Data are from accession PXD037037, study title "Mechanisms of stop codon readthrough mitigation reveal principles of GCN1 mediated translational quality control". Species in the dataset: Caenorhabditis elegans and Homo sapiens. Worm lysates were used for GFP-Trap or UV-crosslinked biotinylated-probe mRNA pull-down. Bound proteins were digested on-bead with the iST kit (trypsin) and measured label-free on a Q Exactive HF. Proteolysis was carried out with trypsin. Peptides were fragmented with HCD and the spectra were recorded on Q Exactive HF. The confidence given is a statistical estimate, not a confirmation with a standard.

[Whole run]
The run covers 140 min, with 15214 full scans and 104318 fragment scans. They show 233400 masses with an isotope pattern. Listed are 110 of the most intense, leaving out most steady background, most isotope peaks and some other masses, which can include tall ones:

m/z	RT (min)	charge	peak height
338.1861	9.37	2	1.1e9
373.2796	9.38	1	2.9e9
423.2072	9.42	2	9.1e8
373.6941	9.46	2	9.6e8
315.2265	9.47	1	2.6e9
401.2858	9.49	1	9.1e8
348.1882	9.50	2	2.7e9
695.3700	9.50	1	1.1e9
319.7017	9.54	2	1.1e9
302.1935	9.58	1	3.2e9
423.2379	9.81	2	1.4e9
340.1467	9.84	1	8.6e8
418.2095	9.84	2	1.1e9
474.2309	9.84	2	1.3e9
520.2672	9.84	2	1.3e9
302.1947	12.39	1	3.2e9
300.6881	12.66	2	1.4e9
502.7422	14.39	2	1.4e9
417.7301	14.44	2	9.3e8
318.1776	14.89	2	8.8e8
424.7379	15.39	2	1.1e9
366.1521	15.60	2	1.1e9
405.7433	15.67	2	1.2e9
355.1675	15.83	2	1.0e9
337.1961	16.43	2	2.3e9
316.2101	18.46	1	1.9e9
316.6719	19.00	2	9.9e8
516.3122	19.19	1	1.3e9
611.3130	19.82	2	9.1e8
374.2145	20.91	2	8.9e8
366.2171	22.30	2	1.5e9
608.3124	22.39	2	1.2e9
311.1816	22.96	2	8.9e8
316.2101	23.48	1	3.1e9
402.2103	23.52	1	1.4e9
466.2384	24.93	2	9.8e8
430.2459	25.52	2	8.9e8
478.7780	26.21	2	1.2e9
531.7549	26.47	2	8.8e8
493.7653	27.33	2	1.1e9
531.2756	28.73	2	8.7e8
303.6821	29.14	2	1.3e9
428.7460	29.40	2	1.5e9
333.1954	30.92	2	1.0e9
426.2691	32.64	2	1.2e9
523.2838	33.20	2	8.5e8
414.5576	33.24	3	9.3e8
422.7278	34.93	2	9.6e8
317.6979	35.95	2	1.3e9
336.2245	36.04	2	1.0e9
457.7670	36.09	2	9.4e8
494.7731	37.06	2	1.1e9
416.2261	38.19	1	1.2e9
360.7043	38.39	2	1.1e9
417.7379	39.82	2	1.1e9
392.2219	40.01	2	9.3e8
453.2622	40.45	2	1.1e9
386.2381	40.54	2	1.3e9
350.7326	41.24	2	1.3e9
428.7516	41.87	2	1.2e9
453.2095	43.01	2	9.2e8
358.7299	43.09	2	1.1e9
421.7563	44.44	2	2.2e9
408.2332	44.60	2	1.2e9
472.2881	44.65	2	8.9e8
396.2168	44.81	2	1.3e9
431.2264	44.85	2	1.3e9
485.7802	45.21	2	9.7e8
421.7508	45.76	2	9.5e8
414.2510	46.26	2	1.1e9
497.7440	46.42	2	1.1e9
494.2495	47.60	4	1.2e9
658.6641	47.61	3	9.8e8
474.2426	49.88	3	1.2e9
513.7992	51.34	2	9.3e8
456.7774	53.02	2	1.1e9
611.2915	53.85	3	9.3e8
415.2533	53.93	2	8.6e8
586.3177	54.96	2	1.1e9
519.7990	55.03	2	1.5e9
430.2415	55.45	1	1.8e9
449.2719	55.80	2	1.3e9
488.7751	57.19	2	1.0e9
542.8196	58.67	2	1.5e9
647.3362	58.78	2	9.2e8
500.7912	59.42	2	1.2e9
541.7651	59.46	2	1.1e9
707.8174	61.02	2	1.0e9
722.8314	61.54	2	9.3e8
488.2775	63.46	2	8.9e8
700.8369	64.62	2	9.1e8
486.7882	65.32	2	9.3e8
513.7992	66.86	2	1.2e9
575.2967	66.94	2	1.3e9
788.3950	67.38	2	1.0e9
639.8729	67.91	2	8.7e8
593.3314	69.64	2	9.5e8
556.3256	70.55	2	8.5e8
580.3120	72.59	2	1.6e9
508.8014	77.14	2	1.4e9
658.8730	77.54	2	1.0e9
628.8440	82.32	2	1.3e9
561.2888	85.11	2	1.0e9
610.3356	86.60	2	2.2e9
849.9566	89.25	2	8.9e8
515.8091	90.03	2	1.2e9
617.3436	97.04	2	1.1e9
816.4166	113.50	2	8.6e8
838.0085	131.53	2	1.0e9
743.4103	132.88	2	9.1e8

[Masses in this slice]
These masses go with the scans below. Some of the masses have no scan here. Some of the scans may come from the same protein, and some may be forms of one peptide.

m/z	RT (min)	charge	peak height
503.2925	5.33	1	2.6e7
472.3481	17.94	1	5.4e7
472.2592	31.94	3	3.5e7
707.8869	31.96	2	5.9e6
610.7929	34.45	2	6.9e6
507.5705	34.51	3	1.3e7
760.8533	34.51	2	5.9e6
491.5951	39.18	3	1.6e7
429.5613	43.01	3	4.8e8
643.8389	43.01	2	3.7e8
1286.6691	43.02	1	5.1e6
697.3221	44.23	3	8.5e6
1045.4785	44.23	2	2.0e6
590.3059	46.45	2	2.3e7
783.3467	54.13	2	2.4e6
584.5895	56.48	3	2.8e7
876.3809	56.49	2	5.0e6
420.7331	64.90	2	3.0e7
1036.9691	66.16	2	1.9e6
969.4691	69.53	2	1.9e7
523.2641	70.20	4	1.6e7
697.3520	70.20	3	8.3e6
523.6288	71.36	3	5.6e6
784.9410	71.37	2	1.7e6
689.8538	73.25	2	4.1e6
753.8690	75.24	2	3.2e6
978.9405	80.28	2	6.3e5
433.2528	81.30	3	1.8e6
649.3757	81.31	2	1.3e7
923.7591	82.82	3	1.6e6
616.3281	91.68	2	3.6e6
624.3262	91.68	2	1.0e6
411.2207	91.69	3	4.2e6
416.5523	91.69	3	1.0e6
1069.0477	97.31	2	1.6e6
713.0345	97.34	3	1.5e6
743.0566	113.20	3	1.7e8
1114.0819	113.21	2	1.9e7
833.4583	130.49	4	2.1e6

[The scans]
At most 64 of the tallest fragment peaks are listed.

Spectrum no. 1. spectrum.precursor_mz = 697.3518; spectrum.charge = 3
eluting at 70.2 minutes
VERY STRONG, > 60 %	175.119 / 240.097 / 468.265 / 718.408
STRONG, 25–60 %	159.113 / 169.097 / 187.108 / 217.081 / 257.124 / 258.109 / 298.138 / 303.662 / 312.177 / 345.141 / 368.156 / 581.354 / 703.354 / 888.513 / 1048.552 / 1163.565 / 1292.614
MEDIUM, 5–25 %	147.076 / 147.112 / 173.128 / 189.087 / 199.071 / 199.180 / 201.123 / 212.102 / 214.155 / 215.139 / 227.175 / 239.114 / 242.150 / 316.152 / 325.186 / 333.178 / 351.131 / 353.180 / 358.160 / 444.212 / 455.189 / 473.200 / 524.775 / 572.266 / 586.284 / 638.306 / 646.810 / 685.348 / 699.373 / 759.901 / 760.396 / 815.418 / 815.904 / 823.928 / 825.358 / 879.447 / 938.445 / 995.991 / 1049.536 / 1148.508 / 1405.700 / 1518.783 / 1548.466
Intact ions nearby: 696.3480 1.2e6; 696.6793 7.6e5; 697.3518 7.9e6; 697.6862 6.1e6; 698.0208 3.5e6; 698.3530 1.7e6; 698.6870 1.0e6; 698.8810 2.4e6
Peptide matches:
* VSEQQLLEDC(+57.02)GIHLGVHR (99%)
Ion assignments:
| m/z | ion |
|---|---|
| 159.113 | a2 |
| 169.097 | b2-H2O |
| 175.119 | y1 |
| 187.108 | b2 |
| 189.087 | internal SE-CO |
| 199.071 | internal SE-H2O |
| 199.180 | internal LL-CO |
| 214.155 | internal QL-CO |
| 217.081 | internal SE |
| 227.175 | internal LL |
| 240.097 | internal EQ-H2O |
| 242.150 | internal QL |
| 257.124 | internal QQ |
| 258.109 | internal EQ |
| 298.138 | b3-H2O |
| 312.177 | y2 |
| 316.152 | b3 |
| 345.141 | internal SEQ |
| 358.160 | internal LED |
| 444.212 | b4 |
| 468.265 | y4 |
| 473.200 | internal SEQQ |
| 524.775 | y9^2+ |
| 572.266 | b5 |
| 581.354 | y5 |
| 638.306 | y11-NH3^2+ |
| 646.810 | y11^2+ |
| 685.348 | b6 |
| 703.354 | y12^2+ |
| 718.408 | y6 |
| 759.901 | y13^2+ |
| 760.396 | y13^2+ isotope |
| 815.418 | y14-NH3^2+ |
| 823.928 | y14^2+ |
| 879.447 | y15-NH3^2+ |
| 888.513 | y8 |
| 995.991 | y17^2+ |
| 1048.552 | y9 |
| 1163.565 | y10 |
| 1292.614 | y11 |
| 1405.700 | y12 |
| 1518.783 | y13 |

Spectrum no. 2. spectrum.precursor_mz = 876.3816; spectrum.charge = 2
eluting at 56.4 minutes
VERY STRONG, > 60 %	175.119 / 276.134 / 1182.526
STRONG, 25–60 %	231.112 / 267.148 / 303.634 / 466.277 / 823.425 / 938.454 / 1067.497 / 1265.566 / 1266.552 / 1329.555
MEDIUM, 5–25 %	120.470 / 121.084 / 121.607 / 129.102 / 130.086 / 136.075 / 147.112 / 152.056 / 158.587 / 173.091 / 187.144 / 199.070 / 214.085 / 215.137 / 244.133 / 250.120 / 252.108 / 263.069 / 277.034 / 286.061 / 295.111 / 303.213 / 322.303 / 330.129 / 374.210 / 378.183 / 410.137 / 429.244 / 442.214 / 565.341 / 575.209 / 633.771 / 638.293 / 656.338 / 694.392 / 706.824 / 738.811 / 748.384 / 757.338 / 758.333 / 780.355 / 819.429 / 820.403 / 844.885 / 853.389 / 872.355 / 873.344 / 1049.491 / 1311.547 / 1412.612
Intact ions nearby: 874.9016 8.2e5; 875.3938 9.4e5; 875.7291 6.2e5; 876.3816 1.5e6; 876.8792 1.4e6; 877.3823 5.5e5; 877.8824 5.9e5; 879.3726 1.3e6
Peptide matches:
* GAFFM(+15.99)DEDEEVYKR (99%)
Ion assignments:
| m/z | ion |
|---|---|
| 136.075 | imm Y |
| 175.119 | y1 |
| 263.069 | internal M(+15.99)D |
| 276.134 | b3 |
| 295.111 | internal FM(+15.99) |
| 303.213 | y2 |
| 410.137 | internal FM(+15.99)D |
| 466.277 | y3 |
| 565.341 | y4 |
| 694.392 | y5 |
| 738.811 | y11^2+ |
| 823.425 | y6 |
| 938.454 | y7 |
| 1049.491 | y8-H2O |
| 1067.497 | y8 |
| 1182.526 | y9 |
| 1265.566 | y10-CH4SO |
| 1311.547 | y10-H2O |
| 1329.555 | y10 |

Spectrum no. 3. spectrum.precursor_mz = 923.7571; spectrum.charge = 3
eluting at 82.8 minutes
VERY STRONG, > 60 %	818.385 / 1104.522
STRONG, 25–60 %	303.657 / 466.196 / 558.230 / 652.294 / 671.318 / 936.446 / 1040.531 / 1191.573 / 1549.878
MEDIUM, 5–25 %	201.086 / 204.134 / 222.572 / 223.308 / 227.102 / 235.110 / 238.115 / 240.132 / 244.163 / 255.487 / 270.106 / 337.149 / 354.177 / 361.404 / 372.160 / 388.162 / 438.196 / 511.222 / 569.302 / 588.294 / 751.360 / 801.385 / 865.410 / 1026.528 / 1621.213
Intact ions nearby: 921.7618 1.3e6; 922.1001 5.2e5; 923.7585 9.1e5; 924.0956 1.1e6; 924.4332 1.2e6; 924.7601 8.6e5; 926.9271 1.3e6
Peptide matches:
* DASFHIFPSTSTAESSPAANVSVM(+15.99)DGK (90%)
Ion assignments:
| m/z | ion |
|---|---|
| 201.086 | internal AE |
| 204.134 | y2 |
| 240.132 | internal PAA |
| 354.177 | internal PAAN |
| 466.196 | y4 |
| 558.230 | b5 |
| 652.294 | y6 |
| 671.318 | b6 |
| 751.360 | y7 |
| 818.385 | b7 |
| 865.410 | y8 |
| 936.446 | y9 |
| 1040.531 | y11-CH4SO |
| 1104.522 | y11 |
| 1191.573 | y12 |

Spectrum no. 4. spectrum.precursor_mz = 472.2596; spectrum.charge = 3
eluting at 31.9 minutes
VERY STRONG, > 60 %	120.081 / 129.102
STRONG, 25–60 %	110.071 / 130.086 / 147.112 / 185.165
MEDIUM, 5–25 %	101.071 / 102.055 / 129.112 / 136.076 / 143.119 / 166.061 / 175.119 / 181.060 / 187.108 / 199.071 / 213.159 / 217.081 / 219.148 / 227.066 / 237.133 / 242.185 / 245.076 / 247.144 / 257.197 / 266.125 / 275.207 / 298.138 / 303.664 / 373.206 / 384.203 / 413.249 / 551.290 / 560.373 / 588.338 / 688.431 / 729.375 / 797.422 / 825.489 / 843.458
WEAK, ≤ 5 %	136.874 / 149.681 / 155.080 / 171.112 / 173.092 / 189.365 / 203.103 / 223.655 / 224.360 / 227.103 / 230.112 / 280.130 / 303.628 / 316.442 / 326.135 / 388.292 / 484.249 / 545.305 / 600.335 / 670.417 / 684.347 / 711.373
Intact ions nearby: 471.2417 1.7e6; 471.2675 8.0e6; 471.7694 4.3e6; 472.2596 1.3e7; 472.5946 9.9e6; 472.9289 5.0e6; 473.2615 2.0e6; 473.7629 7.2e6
Peptide matches:
* EDVFVHQTAIKK (99%)
Ion assignments:
| m/z | ion |
|---|---|
| 101.071 | imm Q |
| 102.055 | a1 |
| 110.071 | imm H |
| 120.081 | imm F |
| 129.102 | y1-H2O |
| 130.086 | y1-NH3 |
| 147.112 | y1 |
| 155.080 | internal TA-H2O |
| 173.092 | internal TA |
| 217.081 | a2 |
| 219.148 | internal VF-CO |
| 227.066 | b2-H2O |
| 230.112 | internal QT |
| 237.133 | internal VH |
| 242.185 | internal IK |
| 245.076 | b2 |
| 247.144 | internal VF |
| 257.197 | y2-H2O |
| 266.125 | internal HQ |
| 275.207 | y2 |
| 326.135 | b3-H2O |
| 384.203 | internal FVH |
| 388.292 | y3 |
| 413.249 | y7^2+ |
| 560.373 | y5 |
| 670.417 | y6-H2O |
| 688.431 | y6 |
| 825.489 | y7 |

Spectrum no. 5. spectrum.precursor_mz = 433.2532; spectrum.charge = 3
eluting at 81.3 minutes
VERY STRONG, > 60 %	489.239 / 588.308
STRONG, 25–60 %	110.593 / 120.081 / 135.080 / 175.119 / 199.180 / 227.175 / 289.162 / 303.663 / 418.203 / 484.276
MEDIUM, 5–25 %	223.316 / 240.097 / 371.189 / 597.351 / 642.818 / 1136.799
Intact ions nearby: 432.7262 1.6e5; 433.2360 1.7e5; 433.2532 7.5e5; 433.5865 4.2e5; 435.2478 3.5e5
Peptide matches:
* LLEQILVAENR (99%)
Ion assignments:
| m/z | ion |
|---|---|
| 175.119 | y1 |
| 199.180 | a2 |
| 227.175 | b2 |
| 289.162 | y2 |
| 371.189 | internal LEQ |
| 418.203 | y3 |
| 484.276 | b4 |
| 489.239 | y4 |
| 588.308 | y5 |
| 597.351 | b5 |

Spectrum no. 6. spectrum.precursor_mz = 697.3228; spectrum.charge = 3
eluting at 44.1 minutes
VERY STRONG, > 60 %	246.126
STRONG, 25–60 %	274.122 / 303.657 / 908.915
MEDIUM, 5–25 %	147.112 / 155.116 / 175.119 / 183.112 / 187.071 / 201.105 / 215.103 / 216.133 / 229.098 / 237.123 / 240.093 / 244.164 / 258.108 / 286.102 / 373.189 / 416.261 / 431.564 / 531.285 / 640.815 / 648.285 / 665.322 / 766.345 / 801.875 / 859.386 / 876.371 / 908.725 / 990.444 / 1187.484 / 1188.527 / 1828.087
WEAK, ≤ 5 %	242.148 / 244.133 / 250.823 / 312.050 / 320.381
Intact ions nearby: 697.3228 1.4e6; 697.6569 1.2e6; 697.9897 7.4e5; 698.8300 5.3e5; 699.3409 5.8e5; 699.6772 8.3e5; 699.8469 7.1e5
Peptide matches:
* C(+57.02)LVDASDTSQGRGPDDLQR (90%)
Ion assignments:
| m/z | ion |
|---|---|
| 175.119 | y1 |
| 187.071 | internal DA |
| 215.103 | internal VD |
| 242.148 | internal LQ |
| 246.126 | a2 |
| 274.122 | b2 |
| 373.189 | b3 |
| 416.261 | y3 |
| 531.285 | y4 |
| 665.322 | y12^2+ |
| 766.345 | y14^2+ |
| 801.875 | y15^2+ |
| 859.386 | y16^2+ |
| 908.915 | y17^2+ |

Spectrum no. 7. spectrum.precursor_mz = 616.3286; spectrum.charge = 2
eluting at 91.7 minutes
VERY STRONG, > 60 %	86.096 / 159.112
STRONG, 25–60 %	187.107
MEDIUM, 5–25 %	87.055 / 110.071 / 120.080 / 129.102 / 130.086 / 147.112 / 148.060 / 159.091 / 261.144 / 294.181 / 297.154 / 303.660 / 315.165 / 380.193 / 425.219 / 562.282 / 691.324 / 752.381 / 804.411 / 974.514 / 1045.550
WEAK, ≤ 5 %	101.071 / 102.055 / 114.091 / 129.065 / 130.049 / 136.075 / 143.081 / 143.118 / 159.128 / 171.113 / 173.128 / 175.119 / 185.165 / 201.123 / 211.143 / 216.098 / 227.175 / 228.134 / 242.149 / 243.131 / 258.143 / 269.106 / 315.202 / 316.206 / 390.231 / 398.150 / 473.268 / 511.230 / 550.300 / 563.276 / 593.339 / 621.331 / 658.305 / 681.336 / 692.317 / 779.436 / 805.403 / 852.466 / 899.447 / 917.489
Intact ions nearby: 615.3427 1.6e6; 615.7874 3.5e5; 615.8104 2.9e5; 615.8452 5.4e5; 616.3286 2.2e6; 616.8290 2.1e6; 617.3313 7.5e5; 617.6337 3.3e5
Peptide matches:
* SVAGILEHMFK (99%)
Ion assignments:
| m/z | ion |
|---|---|
| 86.096 | imm L/I |
| 101.071 | internal AG-CO |
| 102.055 | imm E |
| 110.071 | imm H |
| 120.080 | imm F |
| 129.065 | internal AG |
| 129.102 | y1-H2O |
| 130.086 | y1-NH3 |
| 143.118 | internal VA-CO |
| 147.112 | y1 |
| 159.112 | a2 |
| 171.113 | internal VA |
| 187.107 | b2 |
| 227.175 | internal IL |
| 228.134 | internal VAG |
| 242.149 | internal AGI |
| 243.131 | internal LE |
| 258.143 | b3 |
| 269.106 | internal HM |
| 294.181 | y2 |
| 297.154 | b4-H2O |
| 315.165 | b4 |
| 380.193 | internal LEH |
| 398.150 | internal EHM |
| 425.219 | y3 |
| 511.230 | internal LEHM |
| 562.282 | y4 |
| 691.324 | y5 |
| 804.411 | y6 |
| 917.489 | y7 |
| 974.514 | y8 |
| 1045.550 | y9 |

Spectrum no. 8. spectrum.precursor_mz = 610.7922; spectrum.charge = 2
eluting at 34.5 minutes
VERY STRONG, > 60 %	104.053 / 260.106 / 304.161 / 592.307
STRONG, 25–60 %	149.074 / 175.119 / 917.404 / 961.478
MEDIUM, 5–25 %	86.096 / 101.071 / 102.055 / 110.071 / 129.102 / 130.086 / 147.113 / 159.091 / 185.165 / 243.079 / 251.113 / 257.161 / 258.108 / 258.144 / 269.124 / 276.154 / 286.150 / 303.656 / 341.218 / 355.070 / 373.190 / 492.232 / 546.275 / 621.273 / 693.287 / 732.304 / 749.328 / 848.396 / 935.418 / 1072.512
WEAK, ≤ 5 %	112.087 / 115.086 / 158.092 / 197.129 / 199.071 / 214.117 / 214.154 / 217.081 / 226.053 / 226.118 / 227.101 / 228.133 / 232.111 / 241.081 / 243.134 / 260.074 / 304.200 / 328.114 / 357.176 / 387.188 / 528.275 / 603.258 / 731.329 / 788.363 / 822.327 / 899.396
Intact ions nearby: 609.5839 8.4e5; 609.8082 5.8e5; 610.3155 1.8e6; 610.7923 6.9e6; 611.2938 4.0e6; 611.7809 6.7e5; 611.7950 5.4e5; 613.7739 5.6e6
Peptide matches:
* MQLVQESEEK (99%)
Ion assignments:
| m/z | ion |
|---|---|
| 86.096 | imm L/I |
| 101.071 | imm Q |
| 102.055 | imm E |
| 104.053 | imm M |
| 129.102 | y1-H2O |
| 130.086 | y1-NH3 |
| 147.113 | y1 |
| 199.071 | internal ES-H2O |
| 217.081 | internal ES |
| 228.133 | internal VQ |
| 232.111 | a2 |
| 243.079 | b2-NH3 |
| 258.108 | internal QE |
| 258.144 | y2-H2O |
| 260.106 | b2 |
| 276.154 | y2 |
| 341.218 | internal QLV |
| 357.176 | internal VQE |
| 373.190 | b3 |
| 387.188 | y3-H2O |
| 492.232 | y4 |
| 603.258 | y5-H2O |
| 621.273 | y5 |
| 732.304 | y6-NH3 |
| 749.328 | y6 |
| 848.396 | y7 |
| 961.478 | y8 |
| 1072.512 | y9-NH3 |

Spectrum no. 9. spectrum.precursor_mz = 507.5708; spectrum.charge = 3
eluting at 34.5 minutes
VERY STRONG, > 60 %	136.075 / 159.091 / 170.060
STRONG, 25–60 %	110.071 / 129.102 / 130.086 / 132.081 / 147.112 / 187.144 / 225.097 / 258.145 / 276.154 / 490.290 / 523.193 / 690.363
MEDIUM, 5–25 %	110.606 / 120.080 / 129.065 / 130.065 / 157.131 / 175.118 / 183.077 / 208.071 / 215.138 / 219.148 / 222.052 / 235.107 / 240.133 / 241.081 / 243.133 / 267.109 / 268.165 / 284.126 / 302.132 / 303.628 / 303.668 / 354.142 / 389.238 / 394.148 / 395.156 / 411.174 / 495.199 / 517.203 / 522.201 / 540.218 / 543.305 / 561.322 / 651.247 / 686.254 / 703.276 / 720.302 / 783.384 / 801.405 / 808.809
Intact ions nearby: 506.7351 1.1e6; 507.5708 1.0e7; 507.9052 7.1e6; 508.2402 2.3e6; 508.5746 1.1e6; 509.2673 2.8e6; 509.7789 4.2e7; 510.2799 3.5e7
Peptide matches:
* WSHEYQEATIEK (99%)
Ion assignments:
| m/z | ion |
|---|---|
| 110.071 | imm H |
| 129.102 | y1-H2O |
| 130.086 | y1-NH3 |
| 136.075 | imm Y |
| 147.112 | y1 |
| 159.091 | imm W |
| 187.144 | internal TI-CO |
| 215.138 | internal TI |
| 225.097 | internal SH |
| 243.133 | internal IE |
| 258.145 | y2-H2O |
| 267.109 | internal HE |
| 276.154 | y2 |
| 302.132 | internal EAT |
| 354.142 | internal SHE |
| 389.238 | y3 |
| 411.174 | b3 |
| 490.290 | y4 |
| 517.203 | internal SHEY |
| 540.218 | b4 |
| 561.322 | y5 |
| 690.363 | y6 |
| 703.276 | b5 |

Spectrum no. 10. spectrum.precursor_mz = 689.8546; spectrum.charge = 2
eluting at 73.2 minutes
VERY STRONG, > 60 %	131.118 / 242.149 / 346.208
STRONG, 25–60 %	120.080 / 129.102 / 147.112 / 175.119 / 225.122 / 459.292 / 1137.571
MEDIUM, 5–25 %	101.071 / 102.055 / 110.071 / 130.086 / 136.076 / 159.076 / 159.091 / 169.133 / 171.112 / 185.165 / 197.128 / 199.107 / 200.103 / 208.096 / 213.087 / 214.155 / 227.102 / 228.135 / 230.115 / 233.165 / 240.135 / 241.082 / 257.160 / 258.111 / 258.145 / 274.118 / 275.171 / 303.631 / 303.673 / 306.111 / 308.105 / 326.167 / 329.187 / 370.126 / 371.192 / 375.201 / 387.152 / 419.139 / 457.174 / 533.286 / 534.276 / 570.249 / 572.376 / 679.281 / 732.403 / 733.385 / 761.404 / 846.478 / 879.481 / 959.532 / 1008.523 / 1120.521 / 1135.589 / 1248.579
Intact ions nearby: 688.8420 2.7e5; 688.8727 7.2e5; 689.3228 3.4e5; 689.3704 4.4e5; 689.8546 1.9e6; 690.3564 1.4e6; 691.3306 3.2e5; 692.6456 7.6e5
Peptide matches:
* LQEEFC(+57.02)LIAQK (99%)
Ion assignments:
| m/z | ion |
|---|---|
| 101.071 | imm Q |
| 102.055 | imm E |
| 120.080 | imm F |
| 129.102 | y1-H2O |
| 130.086 | y1-NH3 |
| 147.112 | y1 |
| 200.103 | internal AQ |
| 214.155 | a2 |
| 225.122 | b2-NH3 |
| 242.149 | b2 |
| 257.160 | y2-H2O |
| 258.145 | y2-NH3 |
| 275.171 | y2 |
| 308.105 | internal FC(+57.02) |
| 329.187 | y3-NH3 |
| 346.208 | y3 |
| 371.192 | b3 |
| 387.152 | internal QEE |
| 459.292 | y4 |
| 534.276 | internal FC(+57.02)LI |
| 572.376 | y5 |
| 732.403 | y6 |
| 879.481 | y7 |
| 1008.523 | y8 |
| 1120.521 | y9-NH3 |
| 1137.571 | y9 |
| 1248.579 | y10-NH3 |

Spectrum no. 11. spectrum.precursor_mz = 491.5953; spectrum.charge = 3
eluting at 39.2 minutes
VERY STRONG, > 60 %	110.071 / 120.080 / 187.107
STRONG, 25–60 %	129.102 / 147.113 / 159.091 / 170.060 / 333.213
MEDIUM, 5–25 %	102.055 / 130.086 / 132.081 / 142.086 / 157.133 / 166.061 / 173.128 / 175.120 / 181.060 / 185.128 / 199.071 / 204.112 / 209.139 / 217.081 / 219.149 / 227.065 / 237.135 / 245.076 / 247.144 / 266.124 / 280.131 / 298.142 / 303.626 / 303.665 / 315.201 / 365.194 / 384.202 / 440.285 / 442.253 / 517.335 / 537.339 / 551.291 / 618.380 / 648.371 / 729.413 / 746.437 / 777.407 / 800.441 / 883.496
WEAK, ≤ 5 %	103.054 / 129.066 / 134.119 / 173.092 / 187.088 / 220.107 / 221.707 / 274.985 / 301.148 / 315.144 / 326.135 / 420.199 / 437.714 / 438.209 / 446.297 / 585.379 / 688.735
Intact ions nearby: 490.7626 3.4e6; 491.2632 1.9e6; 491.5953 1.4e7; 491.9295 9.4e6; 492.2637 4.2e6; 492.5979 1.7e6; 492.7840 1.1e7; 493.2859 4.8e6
Compared with scan 4, the neutral mass is about 58.01 Da heavier. Shared peaks include scan 4's b2 and y1. Shifted by that mass: scan 4's y2 to 333.213, y3 to 446.297, y5 to 618.380, y6 to 746.437, y7 to 883.496.
Peptide matches:
* EDVFVHQTAIK(+58.01)K (75%)
Ion assignments:
| m/z | ion |
|---|---|
| 102.055 | a1 |
| 110.071 | imm H |
| 120.080 | imm F |
| 129.102 | y1-H2O |
| 130.086 | y1-NH3 |
| 147.113 | y1 |
| 157.133 | internal AI-CO |
| 173.092 | internal TA |
| 185.128 | internal AI |
| 209.139 | internal VH-CO |
| 217.081 | a2 |
| 219.149 | internal VF-CO |
| 227.065 | b2-H2O |
| 237.135 | internal VH |
| 245.076 | b2 |
| 247.144 | internal VF |
| 266.124 | internal HQ |
| 301.148 | internal QTA |
| 315.201 | y2-H2O |
| 326.135 | b3-H2O |
| 333.213 | y2 |
| 365.194 | internal VHQ |
| 384.202 | internal FVH |
| 438.209 | internal HQTA |
| 442.253 | y7^2+ |
| 446.297 | y3 |
| 517.335 | y4 |
| 618.380 | y5 |
| 729.413 | y6-NH3 |
| 746.437 | y6 |
| 883.496 | y7 |

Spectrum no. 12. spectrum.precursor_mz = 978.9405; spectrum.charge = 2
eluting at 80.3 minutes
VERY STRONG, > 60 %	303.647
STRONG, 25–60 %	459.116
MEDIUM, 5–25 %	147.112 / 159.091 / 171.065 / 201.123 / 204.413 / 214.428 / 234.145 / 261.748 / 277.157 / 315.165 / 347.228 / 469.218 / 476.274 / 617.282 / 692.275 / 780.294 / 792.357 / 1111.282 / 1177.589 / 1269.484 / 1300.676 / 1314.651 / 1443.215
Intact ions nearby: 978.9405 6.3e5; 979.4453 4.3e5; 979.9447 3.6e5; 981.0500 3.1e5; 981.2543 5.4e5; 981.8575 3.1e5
Peptide matches:
* C(+39.99)AEDLAHC(+57.02)QSNLVELSK (70%)
Ion assignments:
| m/z | ion |
|---|---|
| 147.112 | y1 |
| 234.145 | y2 |
| 315.165 | internal SNL |
| 347.228 | y3 |
| 459.116 | b4 |
| 476.274 | y4 |
| 780.294 | b7 |
| 1177.589 | y10 |
| 1269.484 | b11 |
| 1314.651 | y11 |

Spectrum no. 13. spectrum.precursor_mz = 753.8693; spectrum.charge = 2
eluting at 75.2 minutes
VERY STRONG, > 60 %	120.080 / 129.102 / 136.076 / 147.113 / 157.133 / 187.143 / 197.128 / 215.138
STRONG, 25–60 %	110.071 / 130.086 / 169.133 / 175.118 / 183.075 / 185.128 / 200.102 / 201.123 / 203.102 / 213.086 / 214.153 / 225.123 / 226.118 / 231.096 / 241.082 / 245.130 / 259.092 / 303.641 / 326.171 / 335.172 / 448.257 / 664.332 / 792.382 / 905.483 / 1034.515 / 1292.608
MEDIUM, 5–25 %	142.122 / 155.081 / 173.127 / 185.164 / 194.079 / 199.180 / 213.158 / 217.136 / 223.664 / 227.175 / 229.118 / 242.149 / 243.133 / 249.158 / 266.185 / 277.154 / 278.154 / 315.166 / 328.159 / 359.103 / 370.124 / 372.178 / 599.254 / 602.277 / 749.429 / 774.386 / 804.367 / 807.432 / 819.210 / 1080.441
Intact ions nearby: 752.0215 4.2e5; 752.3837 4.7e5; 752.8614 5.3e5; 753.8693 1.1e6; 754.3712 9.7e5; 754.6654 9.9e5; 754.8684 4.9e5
Peptide matches:
* LTEEELQTDLGMK (99%)
Ion assignments:
| m/z | ion |
|---|---|
| 129.102 | y1-H2O |
| 130.086 | y1-NH3 |
| 147.113 | y1 |
| 187.143 | a2 |
| 197.128 | b2-H2O |
| 215.138 | b2 |
| 278.154 | y2 |
| 326.171 | b3-H2O |
| 335.172 | y3 |
| 372.178 | internal EEL |
| 448.257 | y4 |
| 602.277 | b5 |
| 664.332 | y6 |
| 774.386 | y7-H2O |
| 792.382 | y7 |
| 905.483 | y8 |
| 1034.515 | y9 |
| 1292.608 | y11 |

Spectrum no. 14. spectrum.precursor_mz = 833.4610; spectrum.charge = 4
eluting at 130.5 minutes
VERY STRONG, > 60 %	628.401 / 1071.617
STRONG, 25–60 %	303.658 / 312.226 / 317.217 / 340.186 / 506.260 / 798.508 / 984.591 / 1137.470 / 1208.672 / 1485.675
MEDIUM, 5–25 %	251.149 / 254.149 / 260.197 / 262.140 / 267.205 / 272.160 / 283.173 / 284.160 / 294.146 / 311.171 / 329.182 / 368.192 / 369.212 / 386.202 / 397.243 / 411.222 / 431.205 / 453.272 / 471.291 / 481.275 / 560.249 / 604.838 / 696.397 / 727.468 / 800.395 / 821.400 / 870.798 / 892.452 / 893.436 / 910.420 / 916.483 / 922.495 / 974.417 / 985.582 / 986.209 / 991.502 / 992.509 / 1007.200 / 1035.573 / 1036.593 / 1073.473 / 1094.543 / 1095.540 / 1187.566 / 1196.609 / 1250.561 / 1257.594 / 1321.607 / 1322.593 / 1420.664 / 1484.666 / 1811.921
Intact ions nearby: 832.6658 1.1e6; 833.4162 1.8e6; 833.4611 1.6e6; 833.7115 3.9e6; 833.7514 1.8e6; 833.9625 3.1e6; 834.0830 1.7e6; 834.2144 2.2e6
Peptide matches:
* VVLPIEAPIRMM(+15.99)ITSQDVLHSWAVPTLGLK (45%)
* VVLPIEAPIRM(+15.99)MITSQDVLHSWAVPTLGLK (45%)
Positional isomers that this scan does not fully resolve.
Ion assignments for the first candidate:
| m/z | ion |
|---|---|
| 254.149 | internal TLG-H2O |
| 260.197 | y2 |
| 272.160 | internal TLG |
| 312.226 | b3 |
| 317.217 | y3 |
| 340.186 | internal PIE |
| 369.212 | internal AVPT |
| 411.222 | internal PIEA |
| 453.272 | internal LPIE |
| 604.838 | y11^2+ |
| 628.401 | y6 |
| 727.468 | y7 |
| 798.508 | y8 |
| 984.591 | y9 |
| 1007.200 | y27^3+ |
| 1071.617 | y10 |
| 1208.672 | y11 |

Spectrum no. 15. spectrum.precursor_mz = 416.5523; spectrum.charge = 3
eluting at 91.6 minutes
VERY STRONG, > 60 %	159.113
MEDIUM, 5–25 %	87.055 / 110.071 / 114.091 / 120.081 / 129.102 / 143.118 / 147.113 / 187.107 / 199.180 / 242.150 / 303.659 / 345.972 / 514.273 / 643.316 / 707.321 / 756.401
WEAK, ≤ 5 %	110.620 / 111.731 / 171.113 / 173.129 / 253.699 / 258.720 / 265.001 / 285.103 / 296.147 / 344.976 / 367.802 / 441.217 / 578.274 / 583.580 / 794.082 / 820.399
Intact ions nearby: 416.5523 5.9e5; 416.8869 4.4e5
Against scan 7, the neutral mass is about 15.99 Da heavier. The peaks in common include that scan's b2 and y1. Moved by the same mass: scan 7's y3 to 441.217, y4 to 578.274, y5 to 707.321, y6 to 820.399.
Peptide matches:
* SVAGILEHM(+15.99)FK (99%)
Ion assignments:
| m/z | ion |
|---|---|
| 110.071 | imm H |
| 120.081 | imm F |
| 129.102 | y1-H2O |
| 143.118 | internal VA-CO |
| 147.113 | y1 |
| 159.113 | a2 |
| 171.113 | internal VA |
| 187.107 | b2 |
| 242.150 | internal AGI |
| 285.103 | internal HM(+15.99) |
| 441.217 | y3 |
| 514.273 | y4-CH4SO |
| 578.274 | y4 |
| 643.316 | y5-CH4SO |
| 707.321 | y5 |
| 756.401 | y6-CH4SO |
| 820.399 | y6 |

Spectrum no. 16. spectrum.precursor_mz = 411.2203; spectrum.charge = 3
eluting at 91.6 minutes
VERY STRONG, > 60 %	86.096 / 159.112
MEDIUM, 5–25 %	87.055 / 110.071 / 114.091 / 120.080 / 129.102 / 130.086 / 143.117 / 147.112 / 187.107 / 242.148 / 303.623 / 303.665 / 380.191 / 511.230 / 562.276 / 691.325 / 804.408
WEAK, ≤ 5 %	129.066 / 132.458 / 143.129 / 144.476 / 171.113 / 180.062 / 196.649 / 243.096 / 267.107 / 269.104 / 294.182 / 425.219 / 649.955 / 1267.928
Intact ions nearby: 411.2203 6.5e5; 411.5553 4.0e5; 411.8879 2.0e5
Same neutral mass as scan 7, in a different charge state and at about the same time. Shared peaks include that scan's b2, y1, y2, y3, y4, y5 and y6.
Peptide matches:
* SVAGILEHMFK (99%)
Ion assignments:
| m/z | ion |
|---|---|
| 86.096 | imm L/I |
| 110.071 | imm H |
| 120.080 | imm F |
| 129.066 | internal AG |
| 129.102 | y1-H2O |
| 130.086 | y1-NH3 |
| 143.117 | internal VA-CO |
| 147.112 | y1 |
| 159.112 | a2 |
| 171.113 | internal VA |
| 187.107 | b2 |
| 242.148 | internal AGI |
| 267.107 | internal EH |
| 269.104 | internal HM |
| 294.182 | y2 |
| 380.191 | internal LEH |
| 425.219 | y3 |
| 511.230 | internal LEHM |
| 562.276 | y4 |
| 691.325 | y5 |
| 804.408 | y6 |

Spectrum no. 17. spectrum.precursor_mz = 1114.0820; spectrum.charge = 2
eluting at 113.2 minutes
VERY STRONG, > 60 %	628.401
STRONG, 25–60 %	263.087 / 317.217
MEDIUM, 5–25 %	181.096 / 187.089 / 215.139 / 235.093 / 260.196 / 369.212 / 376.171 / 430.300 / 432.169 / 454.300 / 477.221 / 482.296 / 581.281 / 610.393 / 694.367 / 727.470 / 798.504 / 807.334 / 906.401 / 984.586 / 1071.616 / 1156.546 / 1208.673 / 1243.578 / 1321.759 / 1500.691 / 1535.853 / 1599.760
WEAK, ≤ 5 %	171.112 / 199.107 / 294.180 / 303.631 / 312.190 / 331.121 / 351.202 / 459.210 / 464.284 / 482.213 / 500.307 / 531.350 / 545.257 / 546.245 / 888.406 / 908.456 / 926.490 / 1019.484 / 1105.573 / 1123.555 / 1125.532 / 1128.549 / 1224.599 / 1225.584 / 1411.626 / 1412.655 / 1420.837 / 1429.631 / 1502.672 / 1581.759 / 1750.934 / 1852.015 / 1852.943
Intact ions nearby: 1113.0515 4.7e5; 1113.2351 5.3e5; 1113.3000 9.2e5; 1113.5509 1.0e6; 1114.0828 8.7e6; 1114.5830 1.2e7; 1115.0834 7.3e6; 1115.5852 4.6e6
Peptide matches:
* MMITSQDVLHSWAVPTLGLK (99%)
Ion assignments:
| m/z | ion |
|---|---|
| 171.112 | internal AV |
| 181.096 | internal PT-H2O |
| 199.107 | internal PT |
| 215.139 | internal IT |
| 235.093 | a2 |
| 260.196 | y2 |
| 263.087 | b2 |
| 294.180 | internal PTL-H2O |
| 312.190 | internal PTL |
| 317.217 | y3 |
| 331.121 | internal SQD |
| 369.212 | internal AVPT |
| 376.171 | b3 |
| 430.300 | y4 |
| 432.169 | internal TSQD |
| 459.210 | b4-H2O |
| 477.221 | b4 |
| 482.213 | internal HSWA |
| 482.296 | internal PTLGL |
| 531.350 | y5 |
| 546.245 | b5-H2O |
| 610.393 | y6-H2O |
| 628.401 | y6 |
| 727.470 | y7 |
| 798.504 | y8 |
| 807.334 | b7 |
| 906.401 | b8 |
| 926.490 | y17^2+ |
| 984.586 | y9 |
| 1019.484 | b9 |
| 1071.616 | y10 |
| 1105.573 | precursor-NH3^2+ |
| 1128.549 | a10 |
| 1156.546 | b10 |
| 1208.673 | y11 |
| 1243.578 | b11 |
| 1321.759 | y12 |
| 1420.837 | y13 |
| 1500.691 | b13 |
| 1535.853 | y14 |
| 1581.759 | b14-H2O |
| 1599.760 | b14 |
| 1750.934 | y16 |

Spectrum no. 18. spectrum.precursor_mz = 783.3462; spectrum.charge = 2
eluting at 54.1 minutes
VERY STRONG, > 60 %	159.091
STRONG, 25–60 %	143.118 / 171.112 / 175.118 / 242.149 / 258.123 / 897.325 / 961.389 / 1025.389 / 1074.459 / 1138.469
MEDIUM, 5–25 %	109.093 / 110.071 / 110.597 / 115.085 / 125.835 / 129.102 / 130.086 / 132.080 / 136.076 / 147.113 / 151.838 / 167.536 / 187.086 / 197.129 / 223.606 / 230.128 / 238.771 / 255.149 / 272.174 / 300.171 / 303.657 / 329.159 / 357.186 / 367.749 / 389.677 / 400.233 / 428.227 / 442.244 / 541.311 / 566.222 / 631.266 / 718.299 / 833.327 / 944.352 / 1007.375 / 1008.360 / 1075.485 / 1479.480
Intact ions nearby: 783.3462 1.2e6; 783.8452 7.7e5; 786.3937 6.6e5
Peptide matches:
* VAAWLQDSEEM(+15.99)DR (99%)
Ion assignments:
| m/z | ion |
|---|---|
| 143.118 | a2 |
| 159.091 | imm W |
| 171.112 | b2 |
| 175.118 | y1 |
| 230.128 | internal AW-CO |
| 242.149 | b3 |
| 258.123 | internal AW |
| 272.174 | internal WL-CO |
| 300.171 | internal WL |
| 329.159 | internal AAW |
| 400.233 | a4 |
| 428.227 | b4 |
| 442.244 | internal AAWL |
| 541.311 | b5 |
| 566.222 | y4 |
| 631.266 | y5-CH4SO |
| 718.299 | y6-CH4SO |
| 833.327 | y7-CH4SO |
| 897.325 | y7 |
| 961.389 | y8-CH4SO |
| 1007.375 | y8-H2O |
| 1008.360 | y8-NH3 |
| 1025.389 | y8 |
| 1138.469 | y9 |

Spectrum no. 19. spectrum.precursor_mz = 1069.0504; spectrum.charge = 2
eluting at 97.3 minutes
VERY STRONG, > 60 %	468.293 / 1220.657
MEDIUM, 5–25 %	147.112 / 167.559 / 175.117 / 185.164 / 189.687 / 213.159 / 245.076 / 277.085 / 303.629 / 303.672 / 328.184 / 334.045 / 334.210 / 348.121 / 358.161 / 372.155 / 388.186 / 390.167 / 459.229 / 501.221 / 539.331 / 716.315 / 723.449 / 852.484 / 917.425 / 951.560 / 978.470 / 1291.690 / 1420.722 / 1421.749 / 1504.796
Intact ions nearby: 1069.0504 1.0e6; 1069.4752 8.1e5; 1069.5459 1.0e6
Peptide matches:
* LVDELM(+15.99)EAPGDVEALAPPVR (90%)
Ion assignments:
| m/z | ion |
|---|---|
| 175.117 | y1 |
| 185.164 | a2 |
| 213.159 | b2 |
| 245.076 | internal DE |
| 277.085 | internal M(+15.99)E |
| 328.184 | b3 |
| 348.121 | internal M(+15.99)EA |
| 358.161 | internal DEL |
| 372.155 | internal ELM(+15.99)-H2O |
| 390.167 | internal ELM(+15.99) |
| 468.293 | y4 |
| 539.331 | y5 |
| 723.449 | y7 |
| 852.484 | y8 |
| 917.425 | b8 |
| 951.560 | y9 |
| 1220.657 | y12 |
| 1291.690 | y13 |
| 1420.722 | y14 |

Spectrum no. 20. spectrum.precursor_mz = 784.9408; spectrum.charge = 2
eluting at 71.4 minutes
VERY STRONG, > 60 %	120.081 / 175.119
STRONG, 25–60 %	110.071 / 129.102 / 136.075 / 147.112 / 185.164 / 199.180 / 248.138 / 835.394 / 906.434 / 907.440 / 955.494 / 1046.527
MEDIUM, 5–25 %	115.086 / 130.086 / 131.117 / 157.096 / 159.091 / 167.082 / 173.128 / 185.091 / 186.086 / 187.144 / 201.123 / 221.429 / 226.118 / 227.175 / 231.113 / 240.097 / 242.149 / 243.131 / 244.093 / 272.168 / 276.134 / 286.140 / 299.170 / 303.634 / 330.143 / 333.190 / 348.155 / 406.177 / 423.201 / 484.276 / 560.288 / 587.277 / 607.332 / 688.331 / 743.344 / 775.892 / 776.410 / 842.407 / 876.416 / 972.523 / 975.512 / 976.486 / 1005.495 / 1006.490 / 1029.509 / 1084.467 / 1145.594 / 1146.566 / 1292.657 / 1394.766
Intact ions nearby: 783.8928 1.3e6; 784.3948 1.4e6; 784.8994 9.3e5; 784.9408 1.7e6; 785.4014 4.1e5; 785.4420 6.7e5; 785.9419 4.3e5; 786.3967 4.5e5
Compared with scan 5, the neutral mass is about 271.13 Da heavier. Recurring here: that scan's b2, b4 and y1. Shifted by that mass: scan 5's y2 to 560.288 (y4 here).
Peptide matches:
* LLEQILVAENRDR (99%)
Ion assignments:
| m/z | ion |
|---|---|
| 175.119 | y1 |
| 199.180 | a2 |
| 227.175 | b2 |
| 484.276 | b4 |
| 560.288 | y4 |
| 607.332 | y10^2+ |
| 743.344 | y6-NH3 |
| 842.407 | y7-NH3 |
| 955.494 | y8-NH3 |
| 972.523 | y8 |
| 1394.766 | b12 |
Probable second peptide in the scan: QFFVAVEREEWK/2 at m/z 784.40, with y1 147.112, b2 276.134, y2 333.190, b3 423.201, y6 876.416, y8 1046.527, y9 1145.594, y10 1292.657

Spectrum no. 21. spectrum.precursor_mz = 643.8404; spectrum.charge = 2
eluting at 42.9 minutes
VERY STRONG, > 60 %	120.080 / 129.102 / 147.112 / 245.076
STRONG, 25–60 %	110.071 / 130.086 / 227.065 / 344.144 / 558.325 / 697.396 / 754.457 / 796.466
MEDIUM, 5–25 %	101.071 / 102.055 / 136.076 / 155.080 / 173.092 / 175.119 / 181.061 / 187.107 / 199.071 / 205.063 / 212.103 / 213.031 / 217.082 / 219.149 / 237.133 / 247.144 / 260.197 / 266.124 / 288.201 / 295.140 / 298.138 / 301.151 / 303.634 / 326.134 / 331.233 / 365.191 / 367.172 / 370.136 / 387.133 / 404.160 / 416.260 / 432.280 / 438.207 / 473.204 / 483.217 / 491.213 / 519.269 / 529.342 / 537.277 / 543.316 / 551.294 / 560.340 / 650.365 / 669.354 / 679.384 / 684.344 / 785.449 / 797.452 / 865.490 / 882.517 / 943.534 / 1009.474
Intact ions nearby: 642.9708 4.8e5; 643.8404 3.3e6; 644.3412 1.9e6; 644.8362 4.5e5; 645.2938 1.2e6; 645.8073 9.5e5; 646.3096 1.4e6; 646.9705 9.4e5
Relative to scan 4, this peptide measures about 128.09 Da lighter. Shared peaks include that scan's b2 and y1. Moved by the same mass: scan 4's y3 to 260.197 (y2 here), y5 to 432.280 (y4 here), y6 to 560.340 (y5 here), y7 to 697.396 (y6 here).
Peptide matches:
* EDVFVHQTAIK (99%)
Ion assignments:
| m/z | ion |
|---|---|
| 101.071 | imm Q |
| 102.055 | a1 |
| 110.071 | imm H |
| 120.080 | imm F |
| 129.102 | y1-H2O |
| 130.086 | y1-NH3 |
| 147.112 | y1 |
| 155.080 | internal TA-H2O |
| 173.092 | internal TA |
| 217.082 | a2 |
| 219.149 | internal VF-CO |
| 227.065 | b2-H2O |
| 237.133 | internal VH |
| 245.076 | b2 |
| 247.144 | internal VF |
| 260.197 | y2 |
| 266.124 | internal HQ |
| 301.151 | internal QTA |
| 326.134 | b3-H2O |
| 331.233 | y3 |
| 344.144 | b3 |
| 365.191 | internal VHQ |
| 367.172 | internal HQT |
| 432.280 | y4 |
| 438.207 | internal HQTA |
| 473.204 | b4-H2O |
| 491.213 | b4 |
| 543.316 | y5-NH3 |
| 560.340 | y5 |
| 679.384 | y6-H2O |
| 697.396 | y6 |
| 796.466 | y7 |
| 943.534 | y8 |
| 1009.474 | b9-H2O |

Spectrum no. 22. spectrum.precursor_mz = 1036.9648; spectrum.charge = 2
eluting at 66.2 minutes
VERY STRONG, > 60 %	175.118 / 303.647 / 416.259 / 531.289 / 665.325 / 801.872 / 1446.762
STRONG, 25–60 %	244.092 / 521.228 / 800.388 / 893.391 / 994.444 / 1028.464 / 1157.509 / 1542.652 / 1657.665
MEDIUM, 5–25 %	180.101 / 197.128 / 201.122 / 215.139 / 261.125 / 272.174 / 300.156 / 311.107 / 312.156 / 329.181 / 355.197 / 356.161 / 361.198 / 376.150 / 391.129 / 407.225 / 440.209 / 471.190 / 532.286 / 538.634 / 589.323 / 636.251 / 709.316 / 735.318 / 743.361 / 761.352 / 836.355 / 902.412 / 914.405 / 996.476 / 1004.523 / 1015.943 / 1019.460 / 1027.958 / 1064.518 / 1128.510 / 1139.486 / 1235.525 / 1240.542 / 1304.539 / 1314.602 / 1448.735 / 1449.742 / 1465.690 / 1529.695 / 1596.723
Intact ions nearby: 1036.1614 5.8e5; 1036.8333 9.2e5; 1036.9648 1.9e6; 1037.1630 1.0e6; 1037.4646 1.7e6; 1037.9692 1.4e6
Peptide matches:
* C(+39.99)LVDASDTSQGRGPDDLQR (40%)
Ion assignments:
| m/z | ion |
|---|---|
| 175.118 | y1 |
| 356.161 | b3 |
| 416.259 | y3 |
| 471.190 | b4 |
| 531.289 | y4 |
| 665.325 | y12^2+ |
| 743.361 | y6 |
| 800.388 | y7 |
| 801.872 | y15^2+ |
| 996.476 | y9-NH3 |
| 1027.958 | precursor-H2O^2+ |
| 1028.464 | precursor-NH3^2+ |
| 1542.652 | b15 |
| 1657.665 | b16 |

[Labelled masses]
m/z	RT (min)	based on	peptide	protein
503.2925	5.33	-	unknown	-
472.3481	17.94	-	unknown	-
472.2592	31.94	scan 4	EDVFVHQTAIKK	YBX1 (or a close relative)
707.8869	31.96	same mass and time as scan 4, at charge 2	EDVFVHQTAIKK	YBX1 (or a close relative)
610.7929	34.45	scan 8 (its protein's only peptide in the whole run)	MQLVQESEEK	PIGBOS1 (rests on one peptide)
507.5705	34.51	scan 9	WSHEYQEATIEK	SARM1
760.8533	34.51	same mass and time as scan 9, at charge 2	WSHEYQEATIEK	SARM1
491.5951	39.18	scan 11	EDVFVHQTAIK(+58.01)K (uncertain)	YBX1 (or a close relative), if the peptide is right
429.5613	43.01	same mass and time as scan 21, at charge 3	EDVFVHQTAIK	YBX1 (or a close relative)
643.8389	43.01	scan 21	EDVFVHQTAIK	YBX1 (or a close relative)
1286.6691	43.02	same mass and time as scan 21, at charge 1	EDVFVHQTAIK	YBX1 (or a close relative)
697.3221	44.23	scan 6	C(+57.02)LVDASDTSQGRGPDDLQR	SARM1
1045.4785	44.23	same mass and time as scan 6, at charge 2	C(+57.02)LVDASDTSQGRGPDDLQR	SARM1
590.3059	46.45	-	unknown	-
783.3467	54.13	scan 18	VAAWLQDSEEM(+15.99)DR	OSBPL6
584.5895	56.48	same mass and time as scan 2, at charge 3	GAFFM(+15.99)DEDEEVYKR	MFAP1
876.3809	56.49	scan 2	GAFFM(+15.99)DEDEEVYKR	MFAP1
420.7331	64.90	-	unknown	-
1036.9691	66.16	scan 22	C(+39.99)LVDASDTSQGRGPDDLQR (only a guess)	SARM1, if the peptide is right
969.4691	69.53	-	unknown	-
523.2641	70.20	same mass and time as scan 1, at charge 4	VSEQQLLEDC(+57.02)GIHLGVHR	SARM1
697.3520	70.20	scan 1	VSEQQLLEDC(+57.02)GIHLGVHR	SARM1
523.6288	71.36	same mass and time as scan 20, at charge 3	LLEQILVAENRDR	SARM1
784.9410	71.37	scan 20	LLEQILVAENRDR	SARM1
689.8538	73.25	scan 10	LQEEFC(+57.02)LIAQK	OSBPL6
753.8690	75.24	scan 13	LTEEELQTDLGMK	SARM1
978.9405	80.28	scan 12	C(+39.99)AEDLAHC(+57.02)QSNLVELSK (uncertain)	OSBPL6, if the peptide is right
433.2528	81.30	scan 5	LLEQILVAENR	SARM1
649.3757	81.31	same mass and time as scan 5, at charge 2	LLEQILVAENR	SARM1
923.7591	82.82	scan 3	DASFHIFPSTSTAESSPAANVSVM(+15.99)DGK	OSBPL6
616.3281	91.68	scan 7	SVAGILEHMFK	SARM1
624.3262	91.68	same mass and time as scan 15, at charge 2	SVAGILEHM(+15.99)FK	SARM1
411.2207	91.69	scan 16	SVAGILEHMFK	SARM1
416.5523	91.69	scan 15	SVAGILEHM(+15.99)FK	SARM1
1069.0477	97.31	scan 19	LVDELM(+15.99)EAPGDVEALAPPVR	ADGRE5
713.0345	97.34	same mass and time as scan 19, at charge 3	LVDELM(+15.99)EAPGDVEALAPPVR	ADGRE5
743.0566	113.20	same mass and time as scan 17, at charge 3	MMITSQDVLHSWAVPTLGLK	MT-CO2
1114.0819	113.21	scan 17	MMITSQDVLHSWAVPTLGLK	MT-CO2
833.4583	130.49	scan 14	VVLPIEAPIRMM(+15.99)ITSQDVLHSWAVPTLGLK (site uncertain)	MT-CO2

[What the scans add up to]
- Scans 1, 5, 6, 7, 9, 13, 15, 16 and 20: 7 peptides of NAD(+) hydrolase SARM1 (SARM1, Q6SZW1, Homo sapiens). These scans cover residues 147-159, 183-193, 311-329, 446-458, 518-535 and 683-694 of its 724 residues. Scan 22 may belong here too.
- Scans 3, 10 and 18: 3 peptides of Oxysterol-binding protein-related protein 6 (OSBPL6, Q9BZF3, Homo sapiens). These scans cover residues 193-219, 248-260 and 374-384 of its 934 residues. Scan 12 may belong here too.
- Scans 4 and 21: 2 peptides of Y-box-binding protein 1 (YBX1, P67809, Homo sapiens). These scans cover residues 82-93 of its 324 residues. Each could also come from a close relative. Scan 11 may belong here too.
- Scans 14 and 17: 2 peptides of Cytochrome c oxidase subunit 2 (MT-CO2, P00403, Homo sapiens). These scans cover residues 142-171 of its 227 residues.